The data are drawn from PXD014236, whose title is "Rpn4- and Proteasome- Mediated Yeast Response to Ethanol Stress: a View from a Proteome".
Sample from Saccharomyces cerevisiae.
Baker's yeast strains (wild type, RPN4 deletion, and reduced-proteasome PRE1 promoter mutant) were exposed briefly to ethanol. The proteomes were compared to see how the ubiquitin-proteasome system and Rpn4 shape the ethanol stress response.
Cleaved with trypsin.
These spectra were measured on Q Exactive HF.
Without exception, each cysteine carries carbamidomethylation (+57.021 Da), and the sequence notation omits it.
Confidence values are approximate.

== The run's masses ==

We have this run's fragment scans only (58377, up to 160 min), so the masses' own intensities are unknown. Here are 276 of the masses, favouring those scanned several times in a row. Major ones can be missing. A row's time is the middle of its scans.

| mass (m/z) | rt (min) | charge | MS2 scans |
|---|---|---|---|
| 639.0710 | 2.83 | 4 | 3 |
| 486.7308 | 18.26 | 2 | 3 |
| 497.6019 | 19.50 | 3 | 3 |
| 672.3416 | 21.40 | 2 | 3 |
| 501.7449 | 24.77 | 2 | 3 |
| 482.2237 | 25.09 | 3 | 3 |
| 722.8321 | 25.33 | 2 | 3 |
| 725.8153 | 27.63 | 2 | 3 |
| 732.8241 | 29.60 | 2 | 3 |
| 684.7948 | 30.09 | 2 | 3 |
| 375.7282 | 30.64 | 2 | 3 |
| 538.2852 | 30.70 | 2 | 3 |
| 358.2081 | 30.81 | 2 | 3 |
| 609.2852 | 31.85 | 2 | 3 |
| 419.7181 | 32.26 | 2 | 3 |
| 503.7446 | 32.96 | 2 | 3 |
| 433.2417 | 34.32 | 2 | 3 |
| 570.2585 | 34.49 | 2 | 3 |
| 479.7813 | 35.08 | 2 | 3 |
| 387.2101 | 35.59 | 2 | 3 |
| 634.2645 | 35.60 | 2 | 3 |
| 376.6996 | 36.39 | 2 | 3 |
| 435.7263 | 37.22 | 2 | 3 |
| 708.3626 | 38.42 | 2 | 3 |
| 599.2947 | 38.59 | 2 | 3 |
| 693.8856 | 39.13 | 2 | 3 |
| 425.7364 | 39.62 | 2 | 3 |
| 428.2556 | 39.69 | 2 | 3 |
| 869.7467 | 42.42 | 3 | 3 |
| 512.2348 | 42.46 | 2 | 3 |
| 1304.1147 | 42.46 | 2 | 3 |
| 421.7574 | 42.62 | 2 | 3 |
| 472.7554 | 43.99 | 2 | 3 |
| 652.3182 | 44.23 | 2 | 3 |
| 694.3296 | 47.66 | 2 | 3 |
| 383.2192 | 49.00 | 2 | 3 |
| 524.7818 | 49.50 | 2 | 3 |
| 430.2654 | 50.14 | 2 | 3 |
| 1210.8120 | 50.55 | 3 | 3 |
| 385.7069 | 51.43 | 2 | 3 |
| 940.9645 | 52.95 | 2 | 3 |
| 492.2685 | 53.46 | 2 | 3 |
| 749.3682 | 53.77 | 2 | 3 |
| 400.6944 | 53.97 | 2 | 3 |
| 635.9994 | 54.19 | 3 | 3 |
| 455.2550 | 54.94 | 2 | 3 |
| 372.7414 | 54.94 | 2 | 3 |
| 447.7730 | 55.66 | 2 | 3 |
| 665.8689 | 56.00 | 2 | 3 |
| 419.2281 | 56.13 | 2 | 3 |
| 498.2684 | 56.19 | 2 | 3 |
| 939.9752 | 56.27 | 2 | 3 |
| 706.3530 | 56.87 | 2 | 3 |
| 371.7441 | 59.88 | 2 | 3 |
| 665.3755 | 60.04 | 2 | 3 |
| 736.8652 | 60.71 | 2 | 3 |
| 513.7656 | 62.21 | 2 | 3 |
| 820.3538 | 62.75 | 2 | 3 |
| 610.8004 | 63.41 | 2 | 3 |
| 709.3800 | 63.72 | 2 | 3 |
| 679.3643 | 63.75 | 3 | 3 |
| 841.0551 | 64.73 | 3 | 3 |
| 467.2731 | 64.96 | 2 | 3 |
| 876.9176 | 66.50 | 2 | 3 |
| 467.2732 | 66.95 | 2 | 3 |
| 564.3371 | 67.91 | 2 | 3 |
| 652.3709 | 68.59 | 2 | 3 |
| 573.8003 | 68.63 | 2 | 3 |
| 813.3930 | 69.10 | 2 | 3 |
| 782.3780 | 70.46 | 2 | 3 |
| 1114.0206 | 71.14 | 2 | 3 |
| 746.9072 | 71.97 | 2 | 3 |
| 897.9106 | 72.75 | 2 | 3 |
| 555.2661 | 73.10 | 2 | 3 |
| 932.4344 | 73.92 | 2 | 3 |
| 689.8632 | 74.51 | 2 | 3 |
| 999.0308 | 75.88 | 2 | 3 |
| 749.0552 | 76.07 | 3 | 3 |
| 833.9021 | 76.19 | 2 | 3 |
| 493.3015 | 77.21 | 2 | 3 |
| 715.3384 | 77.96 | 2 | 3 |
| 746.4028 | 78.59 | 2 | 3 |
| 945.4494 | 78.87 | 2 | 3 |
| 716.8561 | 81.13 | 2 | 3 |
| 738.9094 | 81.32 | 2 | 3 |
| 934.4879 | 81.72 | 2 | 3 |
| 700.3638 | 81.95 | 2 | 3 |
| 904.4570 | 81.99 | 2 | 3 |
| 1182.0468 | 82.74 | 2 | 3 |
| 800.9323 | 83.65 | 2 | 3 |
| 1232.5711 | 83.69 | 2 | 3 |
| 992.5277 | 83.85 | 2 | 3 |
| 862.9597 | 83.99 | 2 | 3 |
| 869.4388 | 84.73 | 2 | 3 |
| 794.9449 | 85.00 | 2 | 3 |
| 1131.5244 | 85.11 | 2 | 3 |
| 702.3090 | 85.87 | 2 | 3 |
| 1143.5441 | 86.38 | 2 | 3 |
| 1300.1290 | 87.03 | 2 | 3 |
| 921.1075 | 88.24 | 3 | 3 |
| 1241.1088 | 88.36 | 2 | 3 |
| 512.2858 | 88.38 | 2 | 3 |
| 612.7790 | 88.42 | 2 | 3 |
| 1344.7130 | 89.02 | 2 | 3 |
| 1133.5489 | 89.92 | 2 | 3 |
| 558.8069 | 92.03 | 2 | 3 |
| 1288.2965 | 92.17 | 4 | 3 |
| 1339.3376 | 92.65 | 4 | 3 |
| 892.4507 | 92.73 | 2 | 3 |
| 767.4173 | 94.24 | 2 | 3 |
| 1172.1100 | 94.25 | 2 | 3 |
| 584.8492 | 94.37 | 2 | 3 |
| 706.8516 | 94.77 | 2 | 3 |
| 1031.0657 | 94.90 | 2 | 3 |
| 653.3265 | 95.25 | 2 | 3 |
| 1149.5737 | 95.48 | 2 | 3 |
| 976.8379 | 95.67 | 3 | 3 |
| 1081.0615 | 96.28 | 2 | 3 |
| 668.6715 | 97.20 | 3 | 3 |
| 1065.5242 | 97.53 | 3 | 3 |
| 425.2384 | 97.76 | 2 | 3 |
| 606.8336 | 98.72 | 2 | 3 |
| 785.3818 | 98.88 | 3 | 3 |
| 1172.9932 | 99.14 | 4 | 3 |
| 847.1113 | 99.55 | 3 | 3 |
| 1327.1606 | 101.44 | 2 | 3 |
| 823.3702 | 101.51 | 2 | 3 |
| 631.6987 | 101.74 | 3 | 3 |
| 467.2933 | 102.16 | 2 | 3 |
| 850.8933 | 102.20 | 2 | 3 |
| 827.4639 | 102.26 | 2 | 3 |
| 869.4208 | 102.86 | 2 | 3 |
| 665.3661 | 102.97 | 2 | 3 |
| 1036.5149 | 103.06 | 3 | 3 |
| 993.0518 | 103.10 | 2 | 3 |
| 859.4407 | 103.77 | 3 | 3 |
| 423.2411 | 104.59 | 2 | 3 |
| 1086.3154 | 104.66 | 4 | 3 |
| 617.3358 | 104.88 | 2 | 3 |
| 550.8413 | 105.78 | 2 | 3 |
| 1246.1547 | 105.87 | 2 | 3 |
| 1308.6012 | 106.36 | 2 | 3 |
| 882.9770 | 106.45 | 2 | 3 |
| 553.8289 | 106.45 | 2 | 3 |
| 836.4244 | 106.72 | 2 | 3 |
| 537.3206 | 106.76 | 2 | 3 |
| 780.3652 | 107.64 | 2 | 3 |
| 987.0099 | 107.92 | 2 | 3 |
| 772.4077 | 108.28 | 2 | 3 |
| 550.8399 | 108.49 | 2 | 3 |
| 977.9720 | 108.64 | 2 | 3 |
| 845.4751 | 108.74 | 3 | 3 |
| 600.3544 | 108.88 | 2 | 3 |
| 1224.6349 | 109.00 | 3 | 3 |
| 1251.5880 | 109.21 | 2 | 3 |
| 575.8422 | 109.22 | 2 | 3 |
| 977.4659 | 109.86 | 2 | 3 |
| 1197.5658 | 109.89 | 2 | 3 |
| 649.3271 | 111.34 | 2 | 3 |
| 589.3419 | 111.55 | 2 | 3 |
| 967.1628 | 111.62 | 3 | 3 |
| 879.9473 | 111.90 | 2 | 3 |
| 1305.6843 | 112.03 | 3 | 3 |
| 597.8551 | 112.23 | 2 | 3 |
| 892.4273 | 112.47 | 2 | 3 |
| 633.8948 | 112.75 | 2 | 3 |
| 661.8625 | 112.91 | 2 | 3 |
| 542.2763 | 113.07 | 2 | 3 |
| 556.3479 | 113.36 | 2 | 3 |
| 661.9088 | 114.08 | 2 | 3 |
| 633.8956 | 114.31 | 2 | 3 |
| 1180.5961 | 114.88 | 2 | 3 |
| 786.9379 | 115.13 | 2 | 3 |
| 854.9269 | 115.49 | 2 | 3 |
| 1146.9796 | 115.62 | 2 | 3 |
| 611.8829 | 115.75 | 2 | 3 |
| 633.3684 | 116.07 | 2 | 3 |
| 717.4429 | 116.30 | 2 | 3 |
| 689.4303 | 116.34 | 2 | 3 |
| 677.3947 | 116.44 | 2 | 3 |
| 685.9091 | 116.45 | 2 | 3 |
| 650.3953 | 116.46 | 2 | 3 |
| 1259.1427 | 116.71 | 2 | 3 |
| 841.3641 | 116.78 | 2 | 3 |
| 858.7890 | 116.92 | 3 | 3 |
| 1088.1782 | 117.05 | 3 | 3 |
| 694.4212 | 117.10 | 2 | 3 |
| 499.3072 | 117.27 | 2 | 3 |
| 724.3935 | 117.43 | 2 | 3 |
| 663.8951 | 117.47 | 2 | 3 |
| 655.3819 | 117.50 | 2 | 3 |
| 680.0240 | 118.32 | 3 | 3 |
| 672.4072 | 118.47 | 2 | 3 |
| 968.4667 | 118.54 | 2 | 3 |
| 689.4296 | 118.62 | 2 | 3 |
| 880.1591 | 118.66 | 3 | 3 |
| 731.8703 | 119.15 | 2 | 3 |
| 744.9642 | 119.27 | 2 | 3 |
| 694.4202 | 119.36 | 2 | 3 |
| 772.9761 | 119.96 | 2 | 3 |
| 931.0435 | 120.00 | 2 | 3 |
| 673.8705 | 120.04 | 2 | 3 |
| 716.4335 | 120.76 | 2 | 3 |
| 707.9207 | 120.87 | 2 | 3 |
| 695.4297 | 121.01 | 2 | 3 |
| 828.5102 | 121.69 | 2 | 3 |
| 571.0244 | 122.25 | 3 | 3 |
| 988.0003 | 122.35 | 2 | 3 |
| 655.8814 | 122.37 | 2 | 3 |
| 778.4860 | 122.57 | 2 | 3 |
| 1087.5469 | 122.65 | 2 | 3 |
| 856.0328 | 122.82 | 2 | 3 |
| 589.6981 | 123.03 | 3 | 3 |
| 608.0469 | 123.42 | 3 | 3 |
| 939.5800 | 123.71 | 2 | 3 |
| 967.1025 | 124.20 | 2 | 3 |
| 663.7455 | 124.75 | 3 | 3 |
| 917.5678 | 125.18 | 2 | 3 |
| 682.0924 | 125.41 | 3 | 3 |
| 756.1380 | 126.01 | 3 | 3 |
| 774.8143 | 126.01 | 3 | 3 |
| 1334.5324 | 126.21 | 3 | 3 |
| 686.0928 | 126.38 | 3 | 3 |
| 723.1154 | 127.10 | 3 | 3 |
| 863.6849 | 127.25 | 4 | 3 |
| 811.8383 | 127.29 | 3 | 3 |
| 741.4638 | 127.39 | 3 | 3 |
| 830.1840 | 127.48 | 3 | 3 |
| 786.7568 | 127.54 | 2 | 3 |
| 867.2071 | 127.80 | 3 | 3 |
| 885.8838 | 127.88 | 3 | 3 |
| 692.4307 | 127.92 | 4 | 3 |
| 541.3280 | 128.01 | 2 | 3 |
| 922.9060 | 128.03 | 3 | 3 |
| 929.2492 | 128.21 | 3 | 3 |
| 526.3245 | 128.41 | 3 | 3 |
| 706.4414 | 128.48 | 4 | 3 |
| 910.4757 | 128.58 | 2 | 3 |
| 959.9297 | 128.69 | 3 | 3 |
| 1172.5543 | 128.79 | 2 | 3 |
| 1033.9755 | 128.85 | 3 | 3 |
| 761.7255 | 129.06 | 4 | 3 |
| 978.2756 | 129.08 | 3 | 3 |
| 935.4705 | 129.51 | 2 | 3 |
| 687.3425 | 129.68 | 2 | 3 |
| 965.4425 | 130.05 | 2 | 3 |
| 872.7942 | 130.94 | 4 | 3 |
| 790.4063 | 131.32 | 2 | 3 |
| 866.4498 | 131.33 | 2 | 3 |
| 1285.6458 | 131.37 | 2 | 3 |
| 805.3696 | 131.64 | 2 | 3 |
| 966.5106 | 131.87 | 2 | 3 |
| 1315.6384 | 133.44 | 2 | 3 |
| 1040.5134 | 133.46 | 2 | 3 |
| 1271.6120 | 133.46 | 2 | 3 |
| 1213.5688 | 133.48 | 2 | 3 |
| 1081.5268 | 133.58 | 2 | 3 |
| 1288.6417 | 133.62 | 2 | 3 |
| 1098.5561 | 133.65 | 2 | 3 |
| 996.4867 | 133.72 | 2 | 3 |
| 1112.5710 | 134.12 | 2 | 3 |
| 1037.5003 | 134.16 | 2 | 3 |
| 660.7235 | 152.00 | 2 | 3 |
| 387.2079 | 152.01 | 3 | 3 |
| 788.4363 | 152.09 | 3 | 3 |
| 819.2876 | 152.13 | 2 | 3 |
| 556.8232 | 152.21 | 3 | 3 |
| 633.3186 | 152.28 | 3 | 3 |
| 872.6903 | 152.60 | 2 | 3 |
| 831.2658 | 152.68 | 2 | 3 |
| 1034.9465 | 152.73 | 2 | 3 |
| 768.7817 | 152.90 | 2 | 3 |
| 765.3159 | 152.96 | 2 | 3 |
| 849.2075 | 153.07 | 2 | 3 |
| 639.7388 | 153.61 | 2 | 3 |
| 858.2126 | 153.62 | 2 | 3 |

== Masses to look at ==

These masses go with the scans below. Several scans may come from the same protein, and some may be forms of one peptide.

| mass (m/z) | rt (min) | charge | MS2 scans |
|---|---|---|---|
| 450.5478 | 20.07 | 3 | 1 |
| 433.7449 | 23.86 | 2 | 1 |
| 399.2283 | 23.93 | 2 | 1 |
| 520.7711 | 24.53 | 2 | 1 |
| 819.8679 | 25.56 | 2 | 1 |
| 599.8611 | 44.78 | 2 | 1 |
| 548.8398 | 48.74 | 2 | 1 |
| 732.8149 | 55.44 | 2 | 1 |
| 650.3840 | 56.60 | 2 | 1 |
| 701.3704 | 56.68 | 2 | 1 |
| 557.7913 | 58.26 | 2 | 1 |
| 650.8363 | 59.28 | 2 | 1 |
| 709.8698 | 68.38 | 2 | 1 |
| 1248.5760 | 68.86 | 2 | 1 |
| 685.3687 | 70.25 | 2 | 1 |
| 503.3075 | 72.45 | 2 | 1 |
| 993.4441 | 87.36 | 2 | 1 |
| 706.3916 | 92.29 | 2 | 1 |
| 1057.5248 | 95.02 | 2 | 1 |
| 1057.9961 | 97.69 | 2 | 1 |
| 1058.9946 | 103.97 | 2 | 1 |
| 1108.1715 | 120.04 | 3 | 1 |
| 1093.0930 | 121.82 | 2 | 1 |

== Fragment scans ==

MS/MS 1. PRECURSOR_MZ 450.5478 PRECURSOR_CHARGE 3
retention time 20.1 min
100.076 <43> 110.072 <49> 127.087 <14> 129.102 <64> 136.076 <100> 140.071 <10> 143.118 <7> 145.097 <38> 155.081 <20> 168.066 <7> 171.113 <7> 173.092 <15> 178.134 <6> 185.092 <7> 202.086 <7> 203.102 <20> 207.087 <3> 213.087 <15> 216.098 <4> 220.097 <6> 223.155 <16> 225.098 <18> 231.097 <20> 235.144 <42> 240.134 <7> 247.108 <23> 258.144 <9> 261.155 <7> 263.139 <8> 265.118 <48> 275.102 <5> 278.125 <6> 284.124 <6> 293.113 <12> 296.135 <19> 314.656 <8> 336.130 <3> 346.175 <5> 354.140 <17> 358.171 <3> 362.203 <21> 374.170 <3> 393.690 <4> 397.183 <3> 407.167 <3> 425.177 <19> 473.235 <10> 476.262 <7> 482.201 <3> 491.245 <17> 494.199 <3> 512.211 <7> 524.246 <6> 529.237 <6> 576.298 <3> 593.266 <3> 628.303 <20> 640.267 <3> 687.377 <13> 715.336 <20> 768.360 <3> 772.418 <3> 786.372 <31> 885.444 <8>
Call: ATEYVASHESQK (confidence 99%)
Protein: rRNA biogenesis protein RRP5 (RRP5, Q05022)
Assigned peaks: immonium Y (136.076) | y1-H2O (129.102) | immonium H (110.072) | int. EY-CO (265.118) | int. YV-CO (235.144) | a2 (145.097) | y7 (786.372) | y3 (362.203) | int. TE (231.097) | int. TE-CO (203.102) | b2-H2O (155.081) | y6 (715.336) | y5 (628.303) | int. ASHE (425.177) | int. ASH (296.135) | int. SH (225.098) | int. SHE (354.140) | y4 (491.245) | int. TE-H2O (213.087) | b2 (173.092) | int. EY (293.113) | y4-H2O (473.235) | y2-NH3 (258.144) | int. YV (263.139) | y8 (885.444) | y5 2+ (314.656) | int. VA-CO (143.118) | int. VA (171.113) | int. ASH-H2O (278.125) | b10-H2O 2+ (529.237) | b3-H2O (284.124) | int. EY-H2O (275.102) | y7 2+ (393.690) | int. SQ (216.098) | y6 2+ (358.171) | b11-H2O 2+ (593.266) | int. HESQ (482.201) | int. SH-H2O (207.087) | int. SHE-H2O (336.130) | y7-H2O (768.360)

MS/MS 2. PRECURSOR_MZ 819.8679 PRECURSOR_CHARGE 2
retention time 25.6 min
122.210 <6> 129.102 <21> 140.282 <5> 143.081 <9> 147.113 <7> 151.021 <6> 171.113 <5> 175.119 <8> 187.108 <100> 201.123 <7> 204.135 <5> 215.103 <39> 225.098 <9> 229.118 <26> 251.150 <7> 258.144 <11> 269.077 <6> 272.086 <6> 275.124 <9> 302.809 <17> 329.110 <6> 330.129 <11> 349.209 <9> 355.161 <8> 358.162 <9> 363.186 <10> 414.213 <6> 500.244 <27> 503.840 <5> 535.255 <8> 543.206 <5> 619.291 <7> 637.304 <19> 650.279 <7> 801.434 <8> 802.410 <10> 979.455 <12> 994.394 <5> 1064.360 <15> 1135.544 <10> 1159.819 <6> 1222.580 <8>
Call: DVDSSGVNDLHHSEK (confidence 99%)
Protein: 26S proteasome regulatory subunit RPN3 (RPN3, P40016)
Assigned peaks: a2 (187.108) | b2 (215.103) | y4 (500.244) | int. DL (229.118) | y1-H2O (129.102) | y5 (637.304) | y8 (979.455) | b3 (330.129) | y2-H2O (258.144) | y3 (363.186) | y10 (1135.544) | int. HS (225.098) | int. HH (275.124) | y11 (1222.580) | int. DL-CO (201.123) | y5-H2O (619.291) | int. LH (251.150) | y1 (147.113) | b6-H2O (543.206)

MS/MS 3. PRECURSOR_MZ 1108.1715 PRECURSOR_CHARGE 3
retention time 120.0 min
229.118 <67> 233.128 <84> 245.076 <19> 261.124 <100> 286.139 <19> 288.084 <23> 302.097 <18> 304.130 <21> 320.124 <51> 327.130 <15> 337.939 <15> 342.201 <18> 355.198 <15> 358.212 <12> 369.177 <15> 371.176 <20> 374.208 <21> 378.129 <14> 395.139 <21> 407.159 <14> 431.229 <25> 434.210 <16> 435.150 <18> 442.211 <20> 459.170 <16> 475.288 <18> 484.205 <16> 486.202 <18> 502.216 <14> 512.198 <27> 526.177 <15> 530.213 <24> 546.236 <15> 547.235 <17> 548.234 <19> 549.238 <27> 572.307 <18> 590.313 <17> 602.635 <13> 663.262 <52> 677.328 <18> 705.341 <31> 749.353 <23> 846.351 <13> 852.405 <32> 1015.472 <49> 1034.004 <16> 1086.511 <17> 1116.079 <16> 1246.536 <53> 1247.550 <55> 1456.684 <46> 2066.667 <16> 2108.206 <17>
Call: LDEDGLPYIGTYVEEGDPICAYFDDTLNK (confidence 90%)
Protein: DNA-directed RNA polymerase I subunit RPA135 (RPA135, P22138)
Assigned peaks: b2 (229.118) | y10 (1246.536) | y8 (1015.472) | y12 (1456.684) | y7 (852.405) | y6 (705.341) | b5-H2O (512.198) | int. GLPY (431.229) | b5 (530.213) | int. CAY (395.139) | int. LPY (374.208) | int. PICA (442.211) | int. PIC (371.176) | int. DGL (286.139) | int. EDG (302.097) | int. DPIC (486.202) | y5-H2O (572.307) | y4 (475.288) | y5 (590.313) | y9 (1086.511) | int. FDD (378.129) | a5 (502.216)

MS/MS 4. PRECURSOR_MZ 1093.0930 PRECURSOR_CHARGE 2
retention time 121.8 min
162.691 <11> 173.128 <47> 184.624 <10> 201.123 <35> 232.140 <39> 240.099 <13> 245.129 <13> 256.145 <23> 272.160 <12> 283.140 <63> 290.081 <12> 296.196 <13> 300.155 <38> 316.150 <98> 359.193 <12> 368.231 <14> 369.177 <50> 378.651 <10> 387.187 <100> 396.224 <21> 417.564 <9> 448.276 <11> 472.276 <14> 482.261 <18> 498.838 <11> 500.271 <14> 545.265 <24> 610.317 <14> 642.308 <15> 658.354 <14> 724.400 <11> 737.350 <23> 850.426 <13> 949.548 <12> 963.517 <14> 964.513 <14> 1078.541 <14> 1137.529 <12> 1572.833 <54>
Call: SIDAIIPGQIVDLLCESITK (confidence 99%)
Protein: rRNA biogenesis protein RRP5 (RRP5, Q05022)
Assigned peaks: b4 (387.187) | b3 (316.150) | int. PGQ (283.140) | y14 (1572.833) | b4-H2O (369.177) | a2 (173.128) | int. IDA (300.155) | b2 (201.123) | y6 (737.350) | int. IPGQ (396.224) | b5-H2O (482.261) | y9 (1078.541) | y8 13C (964.513) | b5 (500.271) | int. PGQIVD (610.317) | y8 (963.517) | a5 (472.276) | y7 (850.426) | a4 (359.193) | int. CE (290.081) | y4 (448.276)

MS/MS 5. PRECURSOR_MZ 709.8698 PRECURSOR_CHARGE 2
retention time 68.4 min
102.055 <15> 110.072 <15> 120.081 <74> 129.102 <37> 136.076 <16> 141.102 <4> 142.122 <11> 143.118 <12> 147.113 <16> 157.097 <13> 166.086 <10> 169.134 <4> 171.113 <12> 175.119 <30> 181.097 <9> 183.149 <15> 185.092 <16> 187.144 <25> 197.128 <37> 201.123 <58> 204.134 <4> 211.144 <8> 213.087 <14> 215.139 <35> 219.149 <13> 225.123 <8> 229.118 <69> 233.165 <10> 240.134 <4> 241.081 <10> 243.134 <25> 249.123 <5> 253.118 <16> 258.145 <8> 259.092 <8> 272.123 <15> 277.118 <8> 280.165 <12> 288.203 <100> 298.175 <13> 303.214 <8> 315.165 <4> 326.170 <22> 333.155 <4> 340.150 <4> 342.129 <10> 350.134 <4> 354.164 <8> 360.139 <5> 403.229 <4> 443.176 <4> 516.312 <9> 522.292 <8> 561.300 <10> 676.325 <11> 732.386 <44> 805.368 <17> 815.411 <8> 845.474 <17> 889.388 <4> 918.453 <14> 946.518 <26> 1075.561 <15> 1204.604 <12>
Call: ITEETLSEIDLR (confidence 99%)
Protein: Protein TMA108 (TMA108, P40462)
Assigned peaks: y2 (288.203) | y6 (732.386) | b2-H2O (197.128) | b2 (215.139) | y1 (175.119) | y8 (946.518) | a2 (187.144) | b3-H2O (326.170) | y7 (845.474) | immonium E (102.055) | y9 (1075.561) | y10 (1204.604) | int. TEE-H2O (342.129) | y4 (516.312) | int. TEE (360.139) | y3 (403.229)

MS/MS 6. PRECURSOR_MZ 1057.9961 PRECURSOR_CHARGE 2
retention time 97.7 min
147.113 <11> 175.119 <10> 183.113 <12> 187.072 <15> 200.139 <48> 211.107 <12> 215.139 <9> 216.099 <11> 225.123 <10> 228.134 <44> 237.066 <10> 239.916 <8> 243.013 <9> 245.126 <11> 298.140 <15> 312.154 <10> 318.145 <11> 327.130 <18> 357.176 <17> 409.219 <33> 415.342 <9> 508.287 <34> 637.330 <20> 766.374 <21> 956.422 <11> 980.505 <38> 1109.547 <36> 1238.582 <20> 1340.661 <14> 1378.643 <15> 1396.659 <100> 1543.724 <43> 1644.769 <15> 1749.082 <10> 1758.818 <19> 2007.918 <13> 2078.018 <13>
Call: NLENTFGTEETLEEVFSR (confidence 99%)
Protein: rRNA biogenesis protein RRP5 (RRP5, Q05022)
Assigned peaks: y12 (1396.659) | a2 (200.139) | b2 (228.134) | y13 (1543.724) | y8 (980.505) | y9 (1109.547) | y4 (508.287) | y3 (409.219) | y6 (766.374) | y5 (637.330) | y10 (1238.582) | y15 (1758.818) | b3 (357.176) | y14 (1644.769) | y12-H2O (1378.643) | b2-NH3 (211.107) | int. NT (216.099) | y2-NH3 (245.126) | y1 (175.119) | int. TL (215.139)

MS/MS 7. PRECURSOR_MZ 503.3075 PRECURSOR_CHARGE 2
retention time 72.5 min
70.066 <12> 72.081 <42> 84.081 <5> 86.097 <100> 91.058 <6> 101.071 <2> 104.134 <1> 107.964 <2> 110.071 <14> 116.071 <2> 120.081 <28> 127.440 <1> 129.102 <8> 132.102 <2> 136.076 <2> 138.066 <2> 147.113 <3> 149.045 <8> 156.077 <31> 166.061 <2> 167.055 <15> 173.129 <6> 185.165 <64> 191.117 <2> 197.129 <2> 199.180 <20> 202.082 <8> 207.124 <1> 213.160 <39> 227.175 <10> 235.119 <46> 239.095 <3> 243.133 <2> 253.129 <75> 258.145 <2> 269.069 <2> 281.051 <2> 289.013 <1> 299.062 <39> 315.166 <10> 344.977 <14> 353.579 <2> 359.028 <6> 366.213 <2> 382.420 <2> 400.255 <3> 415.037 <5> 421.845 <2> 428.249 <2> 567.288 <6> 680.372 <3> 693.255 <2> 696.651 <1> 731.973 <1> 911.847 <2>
Call: VLILSNLPH (confidence 98%)
Protein: rRNA biogenesis protein RRP5 (RRP5, Q05022)
Assigned peaks: immonium L/I (86.097) | y2 (253.129) | a2 (185.165) | y2-H2O (235.119) | immonium V (72.081) | b2 (213.160) | y1 (156.077) | int. LI-CO (199.180) | immonium H (110.071) | immonium P (70.066) | int. LI (227.175) | int. LSN (315.166) | int. SN (202.082) | y5 (567.288) | y6 (680.372) | int. ILSN (428.249) | y1-H2O (138.066) | y3 (366.213)

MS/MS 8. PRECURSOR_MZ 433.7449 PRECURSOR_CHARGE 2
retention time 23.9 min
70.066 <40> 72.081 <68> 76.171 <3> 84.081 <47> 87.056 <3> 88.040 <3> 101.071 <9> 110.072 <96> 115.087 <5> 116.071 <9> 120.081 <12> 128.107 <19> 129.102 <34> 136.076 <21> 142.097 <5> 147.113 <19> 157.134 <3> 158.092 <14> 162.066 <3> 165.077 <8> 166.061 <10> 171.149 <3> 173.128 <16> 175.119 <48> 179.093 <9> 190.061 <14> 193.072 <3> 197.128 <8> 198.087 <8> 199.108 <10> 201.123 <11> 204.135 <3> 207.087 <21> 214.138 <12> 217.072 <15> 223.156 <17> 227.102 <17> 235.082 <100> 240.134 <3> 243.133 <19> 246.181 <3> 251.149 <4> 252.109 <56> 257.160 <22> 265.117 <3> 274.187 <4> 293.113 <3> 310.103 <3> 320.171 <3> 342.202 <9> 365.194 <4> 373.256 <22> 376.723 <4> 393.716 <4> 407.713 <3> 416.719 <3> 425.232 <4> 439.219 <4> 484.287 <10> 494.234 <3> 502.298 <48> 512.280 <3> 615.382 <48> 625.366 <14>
Call: NHIEVVR (confidence 99%)
Protein: rRNA biogenesis protein RRP5 (RRP5, Q05022)
Assigned peaks: b2-NH3 (235.082) | immonium H (110.072) | immonium V (72.081) | b2 (252.109) | y4 (502.298) | y1 (175.119) | y5 (615.382) | y2-NH3 (257.160) | y3 (373.256) | int. IE (243.133) | int. HI-CO (223.156) | y1-NH3 (158.092) | y4-H2O (484.287) | int. IEV (342.202) | int. HI (251.149) | y6 2+ (376.723) | b3 (365.194) | y2 (274.187) | precursor-NH3 2+ (425.232) | a1 (87.056) | b4 (494.234)

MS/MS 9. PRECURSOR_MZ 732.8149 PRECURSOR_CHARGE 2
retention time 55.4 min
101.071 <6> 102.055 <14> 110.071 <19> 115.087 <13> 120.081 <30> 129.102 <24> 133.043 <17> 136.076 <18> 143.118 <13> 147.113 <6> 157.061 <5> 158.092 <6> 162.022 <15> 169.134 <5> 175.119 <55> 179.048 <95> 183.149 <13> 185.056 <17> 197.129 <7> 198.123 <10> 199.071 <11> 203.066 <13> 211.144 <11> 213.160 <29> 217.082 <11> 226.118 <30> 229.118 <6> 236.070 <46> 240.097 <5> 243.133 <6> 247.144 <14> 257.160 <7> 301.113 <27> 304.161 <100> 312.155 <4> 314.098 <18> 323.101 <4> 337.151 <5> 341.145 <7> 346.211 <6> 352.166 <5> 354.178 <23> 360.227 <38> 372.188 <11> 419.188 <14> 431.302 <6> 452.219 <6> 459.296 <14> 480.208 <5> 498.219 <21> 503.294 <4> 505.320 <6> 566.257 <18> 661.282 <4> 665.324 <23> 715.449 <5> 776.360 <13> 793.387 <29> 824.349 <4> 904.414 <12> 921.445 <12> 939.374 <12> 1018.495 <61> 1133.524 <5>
Call: DSEDPQQVFDER (confidence 99%)
Protein: 26S proteasome regulatory subunit RPN3 (RPN3, P40016)
Assigned peaks: y2 (304.161) | y8 (1018.495) | y1 (175.119) | immonium F (120.081) | y6 (793.387) | int. PQQ (354.178) | y5 (665.324) | y4 (566.257) | b3-H2O (314.098) | b2-H2O (185.056) | immonium E (102.055) | y3 (419.188) | b2 (203.066) | y6-NH3 (776.360) | y7-NH3 (904.414) | y7 (921.445) | int. DPQ (341.145) | immonium Q (101.071) | y1-NH3 (158.092) | y7-H2O 2+ (452.219) | y9 (1133.524)

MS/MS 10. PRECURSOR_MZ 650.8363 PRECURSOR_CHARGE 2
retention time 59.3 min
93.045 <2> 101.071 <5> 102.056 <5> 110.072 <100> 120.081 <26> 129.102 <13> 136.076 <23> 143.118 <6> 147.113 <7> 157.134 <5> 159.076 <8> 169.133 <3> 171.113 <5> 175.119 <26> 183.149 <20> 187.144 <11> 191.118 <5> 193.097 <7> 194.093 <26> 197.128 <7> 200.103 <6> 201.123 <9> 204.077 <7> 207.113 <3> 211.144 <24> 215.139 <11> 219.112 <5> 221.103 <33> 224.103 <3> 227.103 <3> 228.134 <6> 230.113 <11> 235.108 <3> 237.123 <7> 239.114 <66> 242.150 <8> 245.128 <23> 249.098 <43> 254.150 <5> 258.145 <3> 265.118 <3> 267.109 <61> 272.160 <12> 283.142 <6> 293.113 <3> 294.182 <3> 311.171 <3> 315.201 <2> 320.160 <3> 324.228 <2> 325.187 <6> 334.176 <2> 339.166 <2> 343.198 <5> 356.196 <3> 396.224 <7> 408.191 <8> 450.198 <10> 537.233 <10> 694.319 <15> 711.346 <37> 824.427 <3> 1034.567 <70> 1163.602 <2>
Call: HEPLIPFYER (confidence 98%)
Protein: Polyamine N-acetyltransferase 1 (PAA1, Q12447)
Assigned peaks: immonium H (110.072) | y8 (1034.567) | a2 (239.114) | b2 (267.109) | b2-H2O (249.098) | y5 (711.346) | y1 (175.119) | immonium F (120.081) | int. PL (211.144) | immonium Y (136.076) | int. PF (245.128) | int. PL-CO (183.149) | y5-NH3 (694.319) | int. PFYE (537.233) | y3-NH3 (450.198) | int. PFY (408.191) | immonium E (102.056) | int. YE-CO (265.118) | y6 (824.427) | int. EP (227.103) | int. YE (293.113) | int. PLI (324.228) | y9 (1163.602)

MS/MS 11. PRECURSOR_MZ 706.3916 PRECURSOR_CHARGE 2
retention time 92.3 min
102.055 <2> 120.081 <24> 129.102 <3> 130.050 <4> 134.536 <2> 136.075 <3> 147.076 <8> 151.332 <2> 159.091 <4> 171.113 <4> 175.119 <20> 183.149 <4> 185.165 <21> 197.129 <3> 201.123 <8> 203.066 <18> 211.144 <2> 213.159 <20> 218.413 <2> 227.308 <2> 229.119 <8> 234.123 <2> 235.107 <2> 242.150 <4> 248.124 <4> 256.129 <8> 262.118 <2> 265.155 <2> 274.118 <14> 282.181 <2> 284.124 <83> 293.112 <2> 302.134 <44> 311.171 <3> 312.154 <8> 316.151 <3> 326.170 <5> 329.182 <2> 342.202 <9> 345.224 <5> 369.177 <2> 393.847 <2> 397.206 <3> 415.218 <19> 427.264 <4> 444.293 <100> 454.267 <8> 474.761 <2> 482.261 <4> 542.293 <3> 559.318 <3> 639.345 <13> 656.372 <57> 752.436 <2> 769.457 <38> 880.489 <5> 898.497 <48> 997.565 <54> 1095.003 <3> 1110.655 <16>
Call: DSVIVEIPDVGLR (confidence 99%)
Protein: rRNA biogenesis protein RRP5 (RRP5, Q05022)
Assigned peaks: y4 (444.293) | b3-H2O (284.124) | y6 (656.372) | y9 (997.565) | y8 (898.497) | b3 (302.134) | y7 (769.457) | int. VI-CO (185.165) | int. VI (213.159) | y1 (175.119) | b4 (415.218) | b2 (203.066) | y10 (1110.655) | y6-NH3 (639.345) | int. IVE (342.202) | int. VE-CO (201.123) | int. VE (229.119) | int. PDV (312.154) | y8-H2O (880.489) | int. IPD (326.170) | y3 (345.224) | y4-NH3 (427.264) | int. GL (171.113) | int. PDVGL (482.261) | int. IP-CO (183.149) | b4-H2O (397.206) | y5-NH3 (542.293) | y5 (559.318) | int. PDVG (369.177) | int. IP (211.144) | immonium E (102.055) | y7-NH3 (752.436)

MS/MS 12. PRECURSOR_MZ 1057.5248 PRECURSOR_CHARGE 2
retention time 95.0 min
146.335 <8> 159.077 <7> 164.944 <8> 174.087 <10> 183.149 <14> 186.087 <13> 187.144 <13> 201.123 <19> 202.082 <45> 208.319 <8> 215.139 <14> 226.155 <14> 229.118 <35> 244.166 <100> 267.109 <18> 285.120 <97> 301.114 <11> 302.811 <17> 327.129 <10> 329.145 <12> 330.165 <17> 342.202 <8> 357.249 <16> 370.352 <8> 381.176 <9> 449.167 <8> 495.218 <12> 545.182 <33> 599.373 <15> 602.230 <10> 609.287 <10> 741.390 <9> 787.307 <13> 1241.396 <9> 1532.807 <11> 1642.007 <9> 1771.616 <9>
Call: none found

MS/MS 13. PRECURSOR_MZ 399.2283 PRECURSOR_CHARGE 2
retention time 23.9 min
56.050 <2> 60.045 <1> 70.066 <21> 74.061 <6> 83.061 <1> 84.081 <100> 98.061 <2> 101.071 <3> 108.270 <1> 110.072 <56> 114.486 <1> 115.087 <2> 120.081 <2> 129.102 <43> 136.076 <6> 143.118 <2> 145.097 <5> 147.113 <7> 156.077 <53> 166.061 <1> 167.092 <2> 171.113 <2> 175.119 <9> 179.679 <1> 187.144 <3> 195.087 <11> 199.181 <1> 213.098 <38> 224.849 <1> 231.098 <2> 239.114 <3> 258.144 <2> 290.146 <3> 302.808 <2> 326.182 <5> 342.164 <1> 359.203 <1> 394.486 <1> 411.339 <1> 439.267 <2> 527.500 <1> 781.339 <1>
Call: KETLIGH (confidence 99%)
Protein: Polyamine N-acetyltransferase 1 (PAA1, Q12447)
Assigned peaks: immonium K-NH3 (84.081) | immonium H (110.072) | y1 (156.077) | y2 (213.098) | y2-H2O (195.087) | immonium T (74.061) | y3 (326.182) | b2 (258.144) | y4 (439.267) | b3-NH3 (342.164)

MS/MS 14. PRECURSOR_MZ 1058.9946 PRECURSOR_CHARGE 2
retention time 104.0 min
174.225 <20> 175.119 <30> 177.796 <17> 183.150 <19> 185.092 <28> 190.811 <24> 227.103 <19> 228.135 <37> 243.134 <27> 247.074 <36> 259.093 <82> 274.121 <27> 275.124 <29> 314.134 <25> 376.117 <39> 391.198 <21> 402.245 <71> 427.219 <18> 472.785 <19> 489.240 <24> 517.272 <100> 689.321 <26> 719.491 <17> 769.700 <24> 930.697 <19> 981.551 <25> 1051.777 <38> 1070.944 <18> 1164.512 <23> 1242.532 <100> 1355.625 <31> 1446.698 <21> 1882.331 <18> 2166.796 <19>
Call: EEYLNLLFENYGDDINR (confidence 90%)
Protein: Ribosome assembly protein 3 (RSA3, Q05942)
Assigned peaks: y4 (517.272) | y10 (1242.532) | b2 (259.093) | y3 (402.245) | int. LN (228.135) | y11 (1355.625) | y1 (175.119) | y6 (689.321) | int. YLN (391.198)

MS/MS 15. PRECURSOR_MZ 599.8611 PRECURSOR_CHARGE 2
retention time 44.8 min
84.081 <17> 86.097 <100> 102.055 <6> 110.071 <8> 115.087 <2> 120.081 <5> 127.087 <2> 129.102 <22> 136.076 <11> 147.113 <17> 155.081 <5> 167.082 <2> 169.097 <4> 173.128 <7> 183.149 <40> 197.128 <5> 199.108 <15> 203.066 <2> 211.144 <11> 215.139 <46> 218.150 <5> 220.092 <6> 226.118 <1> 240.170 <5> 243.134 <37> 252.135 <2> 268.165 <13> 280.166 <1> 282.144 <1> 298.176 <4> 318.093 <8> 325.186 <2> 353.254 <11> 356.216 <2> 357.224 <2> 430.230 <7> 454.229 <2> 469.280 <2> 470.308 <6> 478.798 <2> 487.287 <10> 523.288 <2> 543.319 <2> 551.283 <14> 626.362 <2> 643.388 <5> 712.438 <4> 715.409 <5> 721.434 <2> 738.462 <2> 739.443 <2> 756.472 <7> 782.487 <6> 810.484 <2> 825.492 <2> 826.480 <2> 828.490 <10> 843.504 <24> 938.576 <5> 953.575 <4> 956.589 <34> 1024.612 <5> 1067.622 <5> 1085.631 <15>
Call: IELSLRPATAK (confidence 99%)
Protein: rRNA biogenesis protein RRP5 (RRP5, Q05022)
Assigned peaks: immonium L/I (86.097) | a2 (215.139) | b2 (243.134) | y9 (956.589) | y8 (843.504) | y1-H2O (129.102) | immonium K-NH3 (84.081) | y1 (147.113) | y10 (1085.631) | y5 (487.287) | y7 (756.472) | immonium E (102.055) | int. LSLR (470.308) | y10-H2O (1067.622) | y2 (218.150) | y9-H2O (938.576) | y6 (643.388) | int. PA (169.097) | b6 (712.438) | int. SLR (357.224) | y8-NH3 (826.480) | y6-NH3 (626.362) | y7-NH3 (739.443) | y7-H2O (738.462) | y9 2+ (478.798) | y10 2+ (543.319) | y5-H2O (469.280) | b3 (356.216) | y8-H2O (825.492)

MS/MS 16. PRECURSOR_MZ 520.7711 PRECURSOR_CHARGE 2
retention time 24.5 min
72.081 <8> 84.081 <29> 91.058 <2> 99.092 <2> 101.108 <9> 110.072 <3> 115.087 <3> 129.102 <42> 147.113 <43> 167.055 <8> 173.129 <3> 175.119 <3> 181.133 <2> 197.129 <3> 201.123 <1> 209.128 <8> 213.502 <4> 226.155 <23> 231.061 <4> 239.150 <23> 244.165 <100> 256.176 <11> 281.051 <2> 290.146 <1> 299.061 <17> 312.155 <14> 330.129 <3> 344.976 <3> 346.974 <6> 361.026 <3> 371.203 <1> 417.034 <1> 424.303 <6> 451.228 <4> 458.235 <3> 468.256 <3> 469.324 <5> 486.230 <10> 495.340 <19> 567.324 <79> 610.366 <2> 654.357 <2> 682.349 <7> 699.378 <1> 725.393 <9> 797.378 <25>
Call: DDVRPVDPK (confidence 99%)
Protein: Large ribosomal subunit protein bL12m (MNP1, P53163)
Assigned peaks: y2 (244.165) | y1 (147.113) | y1-H2O (129.102) | immonium K-NH3 (84.081) | b7 (797.378) | y2-H2O (226.155) | int. PVD (312.155) | b4 (486.230) | immonium K (101.108) | immonium V (72.081) | b6 (682.349) | b2 (231.061) | int. DVRP (468.256) | a4 (458.235) | b3 (330.129) | a6 (654.357) | int. DVR (371.203)

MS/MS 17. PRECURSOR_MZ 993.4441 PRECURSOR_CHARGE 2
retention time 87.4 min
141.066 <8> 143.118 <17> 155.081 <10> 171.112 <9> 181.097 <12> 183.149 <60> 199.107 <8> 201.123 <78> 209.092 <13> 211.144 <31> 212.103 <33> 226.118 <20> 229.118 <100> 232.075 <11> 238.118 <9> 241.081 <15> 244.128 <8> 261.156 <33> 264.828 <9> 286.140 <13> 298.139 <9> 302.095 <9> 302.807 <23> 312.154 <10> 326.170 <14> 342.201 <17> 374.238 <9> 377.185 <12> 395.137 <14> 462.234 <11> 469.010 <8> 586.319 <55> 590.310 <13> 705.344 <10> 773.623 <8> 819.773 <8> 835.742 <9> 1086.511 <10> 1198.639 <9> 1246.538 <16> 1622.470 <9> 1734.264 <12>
Relative to scan 3, the neutral mass is about 1336.62 Da lighter. The peaks in common include that scan's y5, y6, y9 and y10.
Call: VEEGDPICAYFDDTLNK (confidence 90%)
Protein: DNA-directed RNA polymerase I subunit RPA135 (RPA135, P22138)
Assigned peaks: b2 (229.118) | a2 (201.123) | y2 (261.156) | y10 (1246.538) | int. CAY (395.137) | int. DPI (326.170) | y5 (590.310) | y6 (705.344) | y9 (1086.511) | int. EGD (302.095) | y3 (374.238) | y2-NH3 (244.128)

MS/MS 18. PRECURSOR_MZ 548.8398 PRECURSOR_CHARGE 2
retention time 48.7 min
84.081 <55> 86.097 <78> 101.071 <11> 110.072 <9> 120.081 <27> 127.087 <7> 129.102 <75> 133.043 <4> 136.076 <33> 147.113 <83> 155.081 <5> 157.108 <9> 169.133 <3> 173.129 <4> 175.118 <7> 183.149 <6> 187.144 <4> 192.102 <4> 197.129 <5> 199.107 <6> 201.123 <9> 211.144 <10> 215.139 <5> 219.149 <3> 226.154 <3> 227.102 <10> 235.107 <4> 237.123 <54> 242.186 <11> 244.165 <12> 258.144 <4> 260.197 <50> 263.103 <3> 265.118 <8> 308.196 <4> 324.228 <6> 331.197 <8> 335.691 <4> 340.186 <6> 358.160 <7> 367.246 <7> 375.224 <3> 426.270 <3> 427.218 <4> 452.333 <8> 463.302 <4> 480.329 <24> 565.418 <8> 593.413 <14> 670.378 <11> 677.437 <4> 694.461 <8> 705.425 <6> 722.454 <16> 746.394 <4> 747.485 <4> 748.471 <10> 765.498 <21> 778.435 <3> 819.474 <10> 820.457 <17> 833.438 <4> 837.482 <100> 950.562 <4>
Call: RPLIIEDLK (confidence 99%)
Protein: Polyamine N-acetyltransferase 1 (PAA1, Q12447)
Assigned peaks: b7 (837.482) | y1 (147.113) | immonium L/I (86.097) | y1-H2O (129.102) | immonium K-NH3 (84.081) | y2 (260.197) | b4 (480.329) | b7-NH3 (820.457) | b6 (722.454) | b5 (593.413) | y2-H2O (242.186) | int. PL (211.144) | b7-H2O (819.474) | a5 (565.418) | a4 (452.333) | a6 (694.461) | int. IED (358.160) | b3 (367.246) | int. PLI (324.228) | int. PL-CO (183.149) | b6-NH3 (705.425) | b8 (950.562) | b4-NH3 (463.302) | y3 (375.224)

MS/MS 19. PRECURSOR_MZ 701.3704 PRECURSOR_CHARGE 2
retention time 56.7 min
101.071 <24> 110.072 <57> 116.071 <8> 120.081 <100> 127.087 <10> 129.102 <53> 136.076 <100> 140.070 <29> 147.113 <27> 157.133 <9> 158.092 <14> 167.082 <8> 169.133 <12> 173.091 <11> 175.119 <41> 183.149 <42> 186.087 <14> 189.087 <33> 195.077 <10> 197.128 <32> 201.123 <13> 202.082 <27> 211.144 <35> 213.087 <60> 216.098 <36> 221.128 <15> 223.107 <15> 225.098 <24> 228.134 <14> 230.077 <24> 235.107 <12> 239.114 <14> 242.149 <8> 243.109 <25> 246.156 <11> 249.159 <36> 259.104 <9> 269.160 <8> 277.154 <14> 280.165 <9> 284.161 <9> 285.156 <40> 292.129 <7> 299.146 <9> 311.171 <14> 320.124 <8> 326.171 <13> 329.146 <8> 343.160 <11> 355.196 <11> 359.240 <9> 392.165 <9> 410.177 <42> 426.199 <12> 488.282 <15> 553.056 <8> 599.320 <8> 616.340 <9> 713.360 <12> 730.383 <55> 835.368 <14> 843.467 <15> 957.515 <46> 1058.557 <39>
Call: ETLTNLNQELAR (confidence 99%)
Protein: Autophagy-related protein 11 (ATG11, Q12527)
Assigned peaks: b2-H2O (213.087) | y6 (730.383) | y8 (957.515) | y1 (175.119) | y9 (1058.557) | immonium Q (101.071) | y7 (843.467) | y4 (488.282) | y1-NH3 (158.092) | b3-H2O (326.171) | y6-NH3 (713.360) | y2 (246.156) | y3 (359.240) | y5 (616.340) | y5-NH3 (599.320)

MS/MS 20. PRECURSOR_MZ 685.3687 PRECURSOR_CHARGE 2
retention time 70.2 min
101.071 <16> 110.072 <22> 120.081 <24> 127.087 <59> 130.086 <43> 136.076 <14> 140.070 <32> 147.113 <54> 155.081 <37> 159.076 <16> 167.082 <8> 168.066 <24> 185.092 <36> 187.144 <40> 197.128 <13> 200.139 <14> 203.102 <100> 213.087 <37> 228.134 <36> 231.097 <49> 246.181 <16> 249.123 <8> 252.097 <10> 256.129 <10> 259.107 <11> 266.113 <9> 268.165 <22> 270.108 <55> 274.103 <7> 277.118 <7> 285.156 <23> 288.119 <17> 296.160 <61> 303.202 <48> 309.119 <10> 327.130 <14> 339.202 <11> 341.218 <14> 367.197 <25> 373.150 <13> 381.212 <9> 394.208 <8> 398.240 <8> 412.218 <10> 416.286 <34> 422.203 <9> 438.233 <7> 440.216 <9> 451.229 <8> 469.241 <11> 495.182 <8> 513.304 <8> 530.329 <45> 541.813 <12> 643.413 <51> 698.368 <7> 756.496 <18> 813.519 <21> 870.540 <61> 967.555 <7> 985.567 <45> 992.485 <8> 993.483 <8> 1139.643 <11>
Call: TEGPDGGLLNLGVK (confidence 99%)
Protein: DNA-directed RNA polymerase I subunit RPA135 (RPA135, P22138)
Assigned peaks: a2 (203.102) | y9 (870.540) | int. GP-CO (127.087) | b3-H2O (270.108) | y1 (147.113) | y6 (643.413) | b2 (231.097) | y3 (303.202) | y10 (985.567) | y5 (530.329) | y1-NH3 (130.086) | b2-H2O (213.087) | int. GP (155.081) | int. LN (228.134) | y4 (416.286) | int. NLG (285.156) | y8 (813.519) | y7 (756.496) | b3 (288.119) | y2 (246.181) | int. LLN (341.218) | int. GPDG (327.130) | int. LN-CO (200.139) | y11 2+ (541.813) | y12 (1139.643) | int. PDGGL (440.216) | y5-NH3 (513.304) | int. GLLN (398.240) | y10-H2O (967.555)

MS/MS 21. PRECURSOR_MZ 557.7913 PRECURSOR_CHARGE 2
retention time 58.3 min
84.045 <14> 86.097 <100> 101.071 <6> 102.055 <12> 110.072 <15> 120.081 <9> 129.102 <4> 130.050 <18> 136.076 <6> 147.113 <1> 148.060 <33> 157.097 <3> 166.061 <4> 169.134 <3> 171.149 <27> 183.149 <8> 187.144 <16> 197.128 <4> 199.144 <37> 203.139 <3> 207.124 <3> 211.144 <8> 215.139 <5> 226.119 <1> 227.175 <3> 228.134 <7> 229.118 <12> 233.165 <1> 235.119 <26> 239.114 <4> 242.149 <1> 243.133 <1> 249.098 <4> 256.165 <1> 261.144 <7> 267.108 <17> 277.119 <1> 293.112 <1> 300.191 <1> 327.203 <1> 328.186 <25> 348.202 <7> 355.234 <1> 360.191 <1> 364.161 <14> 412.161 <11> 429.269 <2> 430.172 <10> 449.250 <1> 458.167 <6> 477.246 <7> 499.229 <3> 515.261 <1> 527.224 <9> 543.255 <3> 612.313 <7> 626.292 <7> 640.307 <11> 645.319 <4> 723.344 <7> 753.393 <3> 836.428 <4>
Call: IPHEYITIE (confidence 99%)
Protein: Polyamine N-acetyltransferase 1 (PAA1, Q12447)
Assigned peaks: immonium L/I (86.097) | y1 (148.060) | y1-H2O (130.050) | immonium H (110.072) | immonium E-H2O (84.045) | int. PHE (364.161) | immonium E (102.055) | b5 (640.307) | int. HEY-H2O (412.161) | int. HEY (430.172) | int. PHEY (527.224) | a2 (183.149) | b2 (211.144) | y2 (261.144) | b4 (477.246) | b3 (348.202) | a5 (612.313) | immonium Y (136.076) | b7-H2O (836.428) | int. HEYI (543.255) | b6 (753.393) | y2-H2O (243.133) | a4 (449.250)

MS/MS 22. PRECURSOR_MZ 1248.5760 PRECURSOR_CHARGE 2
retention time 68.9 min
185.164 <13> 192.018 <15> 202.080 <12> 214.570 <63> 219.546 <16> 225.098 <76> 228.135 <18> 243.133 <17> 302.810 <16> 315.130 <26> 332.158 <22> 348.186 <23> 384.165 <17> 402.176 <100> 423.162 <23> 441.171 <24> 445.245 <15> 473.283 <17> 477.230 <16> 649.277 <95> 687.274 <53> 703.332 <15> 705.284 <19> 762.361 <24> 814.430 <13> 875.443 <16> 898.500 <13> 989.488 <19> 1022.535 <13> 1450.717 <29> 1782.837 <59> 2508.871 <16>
Call: TYHSSEPAYIEEVNLIGDESNK at M+1 (confidence 75%); alternatively TYHSSEPAYIEEVN(deam)LIGDESNK (confidence 15%)
A deamidated peptide is hard to tell from a heavier isotope of the unmodified one.
Protein: DNA-directed RNA polymerase I subunit RPA135 (RPA135, P22138)
Assigned peaks for the first candidate: b3 (402.176) | y6 (649.277) | int. HS (225.098) | b6-H2O (687.274) | int. HSSE (441.171) | y7 (762.361) | y3 (348.186) | int. PAY (332.158) | y9 (989.488) | b6 (705.284) | int. NL (228.135) | b3-H2O (384.165) | int. IE (243.133) | y4 (477.230) | y8 (875.443) | int. PAYIEE (703.332) | int. PAYI (445.245) | int. SN (202.080)

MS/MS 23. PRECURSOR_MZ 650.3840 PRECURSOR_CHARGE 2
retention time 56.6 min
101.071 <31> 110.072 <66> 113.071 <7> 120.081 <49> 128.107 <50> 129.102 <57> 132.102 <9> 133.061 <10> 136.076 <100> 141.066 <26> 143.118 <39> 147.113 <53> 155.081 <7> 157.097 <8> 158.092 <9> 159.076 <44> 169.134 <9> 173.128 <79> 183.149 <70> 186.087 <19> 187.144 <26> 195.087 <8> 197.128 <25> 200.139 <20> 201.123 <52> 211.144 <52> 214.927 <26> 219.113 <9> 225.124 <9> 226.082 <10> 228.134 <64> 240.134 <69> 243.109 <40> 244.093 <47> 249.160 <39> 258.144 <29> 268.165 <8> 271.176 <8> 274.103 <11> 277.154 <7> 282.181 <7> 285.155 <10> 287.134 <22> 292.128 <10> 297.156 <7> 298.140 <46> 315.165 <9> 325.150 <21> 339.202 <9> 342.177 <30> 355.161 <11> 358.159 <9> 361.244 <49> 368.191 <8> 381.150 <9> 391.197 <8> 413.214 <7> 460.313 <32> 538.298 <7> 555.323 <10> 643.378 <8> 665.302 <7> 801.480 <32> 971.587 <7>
Call: VTGAGINQVVTLK (confidence 99%)
Protein: Ubiquitin thioesterase OTU1 (OTU1, P43558)
Assigned peaks: a2 (173.128) | b3-H2O (240.134) | y1-H2O (129.102) | y1 (147.113) | b2 (201.123) | y3 (361.244) | y4 (460.313) | y7 (801.480) | immonium Q (101.071) | int. NQV (342.177) | b3 (258.144) | int. TGAG (287.134) | int. GAG (186.087) | int. GIN (285.155) | b5-H2O (368.191) | y9 (971.587) | int. GINQ (413.214)

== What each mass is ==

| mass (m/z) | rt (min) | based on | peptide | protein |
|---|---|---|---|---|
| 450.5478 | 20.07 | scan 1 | ATEYVASHESQK | RRP5 |
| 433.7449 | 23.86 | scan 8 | NHIEVVR | RRP5 |
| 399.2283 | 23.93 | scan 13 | KETLIGH | PAA1 |
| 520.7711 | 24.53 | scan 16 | DDVRPVDPK | MNP1 |
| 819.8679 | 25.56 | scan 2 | DVDSSGVNDLHHSEK | RPN3 |
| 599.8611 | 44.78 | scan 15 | IELSLRPATAK | RRP5 |
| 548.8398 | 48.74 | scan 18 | RPLIIEDLK | PAA1 |
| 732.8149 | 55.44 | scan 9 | DSEDPQQVFDER | RPN3 |
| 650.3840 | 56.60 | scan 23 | VTGAGINQVVTLK | OTU1 |
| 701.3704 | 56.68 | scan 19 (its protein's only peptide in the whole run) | ETLTNLNQELAR | ATG11 (rests on one peptide) |
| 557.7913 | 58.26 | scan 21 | IPHEYITIE | PAA1 |
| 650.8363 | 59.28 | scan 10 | HEPLIPFYER | PAA1 |
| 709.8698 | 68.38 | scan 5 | ITEETLSEIDLR | TMA108 |
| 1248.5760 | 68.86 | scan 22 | TYHSSEPAYIEEVNLIGDESNK at M+1 (uncertain) | RPA135 |
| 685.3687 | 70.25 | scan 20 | TEGPDGGLLNLGVK | RPA135 |
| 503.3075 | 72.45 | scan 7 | VLILSNLPH | RRP5 |
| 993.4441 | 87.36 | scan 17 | VEEGDPICAYFDDTLNK | RPA135 |
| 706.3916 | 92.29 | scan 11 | DSVIVEIPDVGLR | RRP5 |
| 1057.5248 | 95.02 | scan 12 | unknown | - |
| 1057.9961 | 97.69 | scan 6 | NLENTFGTEETLEEVFSR | RRP5 |
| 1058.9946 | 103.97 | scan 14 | EEYLNLLFENYGDDINR | RSA3 |
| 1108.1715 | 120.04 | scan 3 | LDEDGLPYIGTYVEEGDPICAYFDDTLNK | RPA135 |
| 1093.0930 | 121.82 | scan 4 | SIDAIIPGQIVDLLCESITK | RRP5 |

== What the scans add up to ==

- Scans 1, 4, 6, 7, 8, 11 and 15: 7 peptides of rRNA biogenesis protein RRP5 (RRP5, Q05022). These scans cover residues 331-350, 404-412, 709-721, 1154-1164, 1522-1539, 1616-1622 and 1715-1726 of its 1729 residues.
- Scans 2 and 9: 2 peptides of 26S proteasome regulatory subunit RPN3 (RPN3, P40016). These scans cover residues 9-23 and 453-464 of its 523 residues.
- Scans 3, 17, 20 and 22: 4 peptides of DNA-directed RNA polymerase I subunit RPA135 (RPA135, P22138). These scans cover residues 53-66, 840-868 and 873-894 of its 1203 residues.
- Scans 10, 13, 18 and 21: 4 peptides of Polyamine N-acetyltransferase 1 (PAA1, Q12447). These scans cover residues 15-23, 70-76, 82-90 and 145-154 of its 191 residues.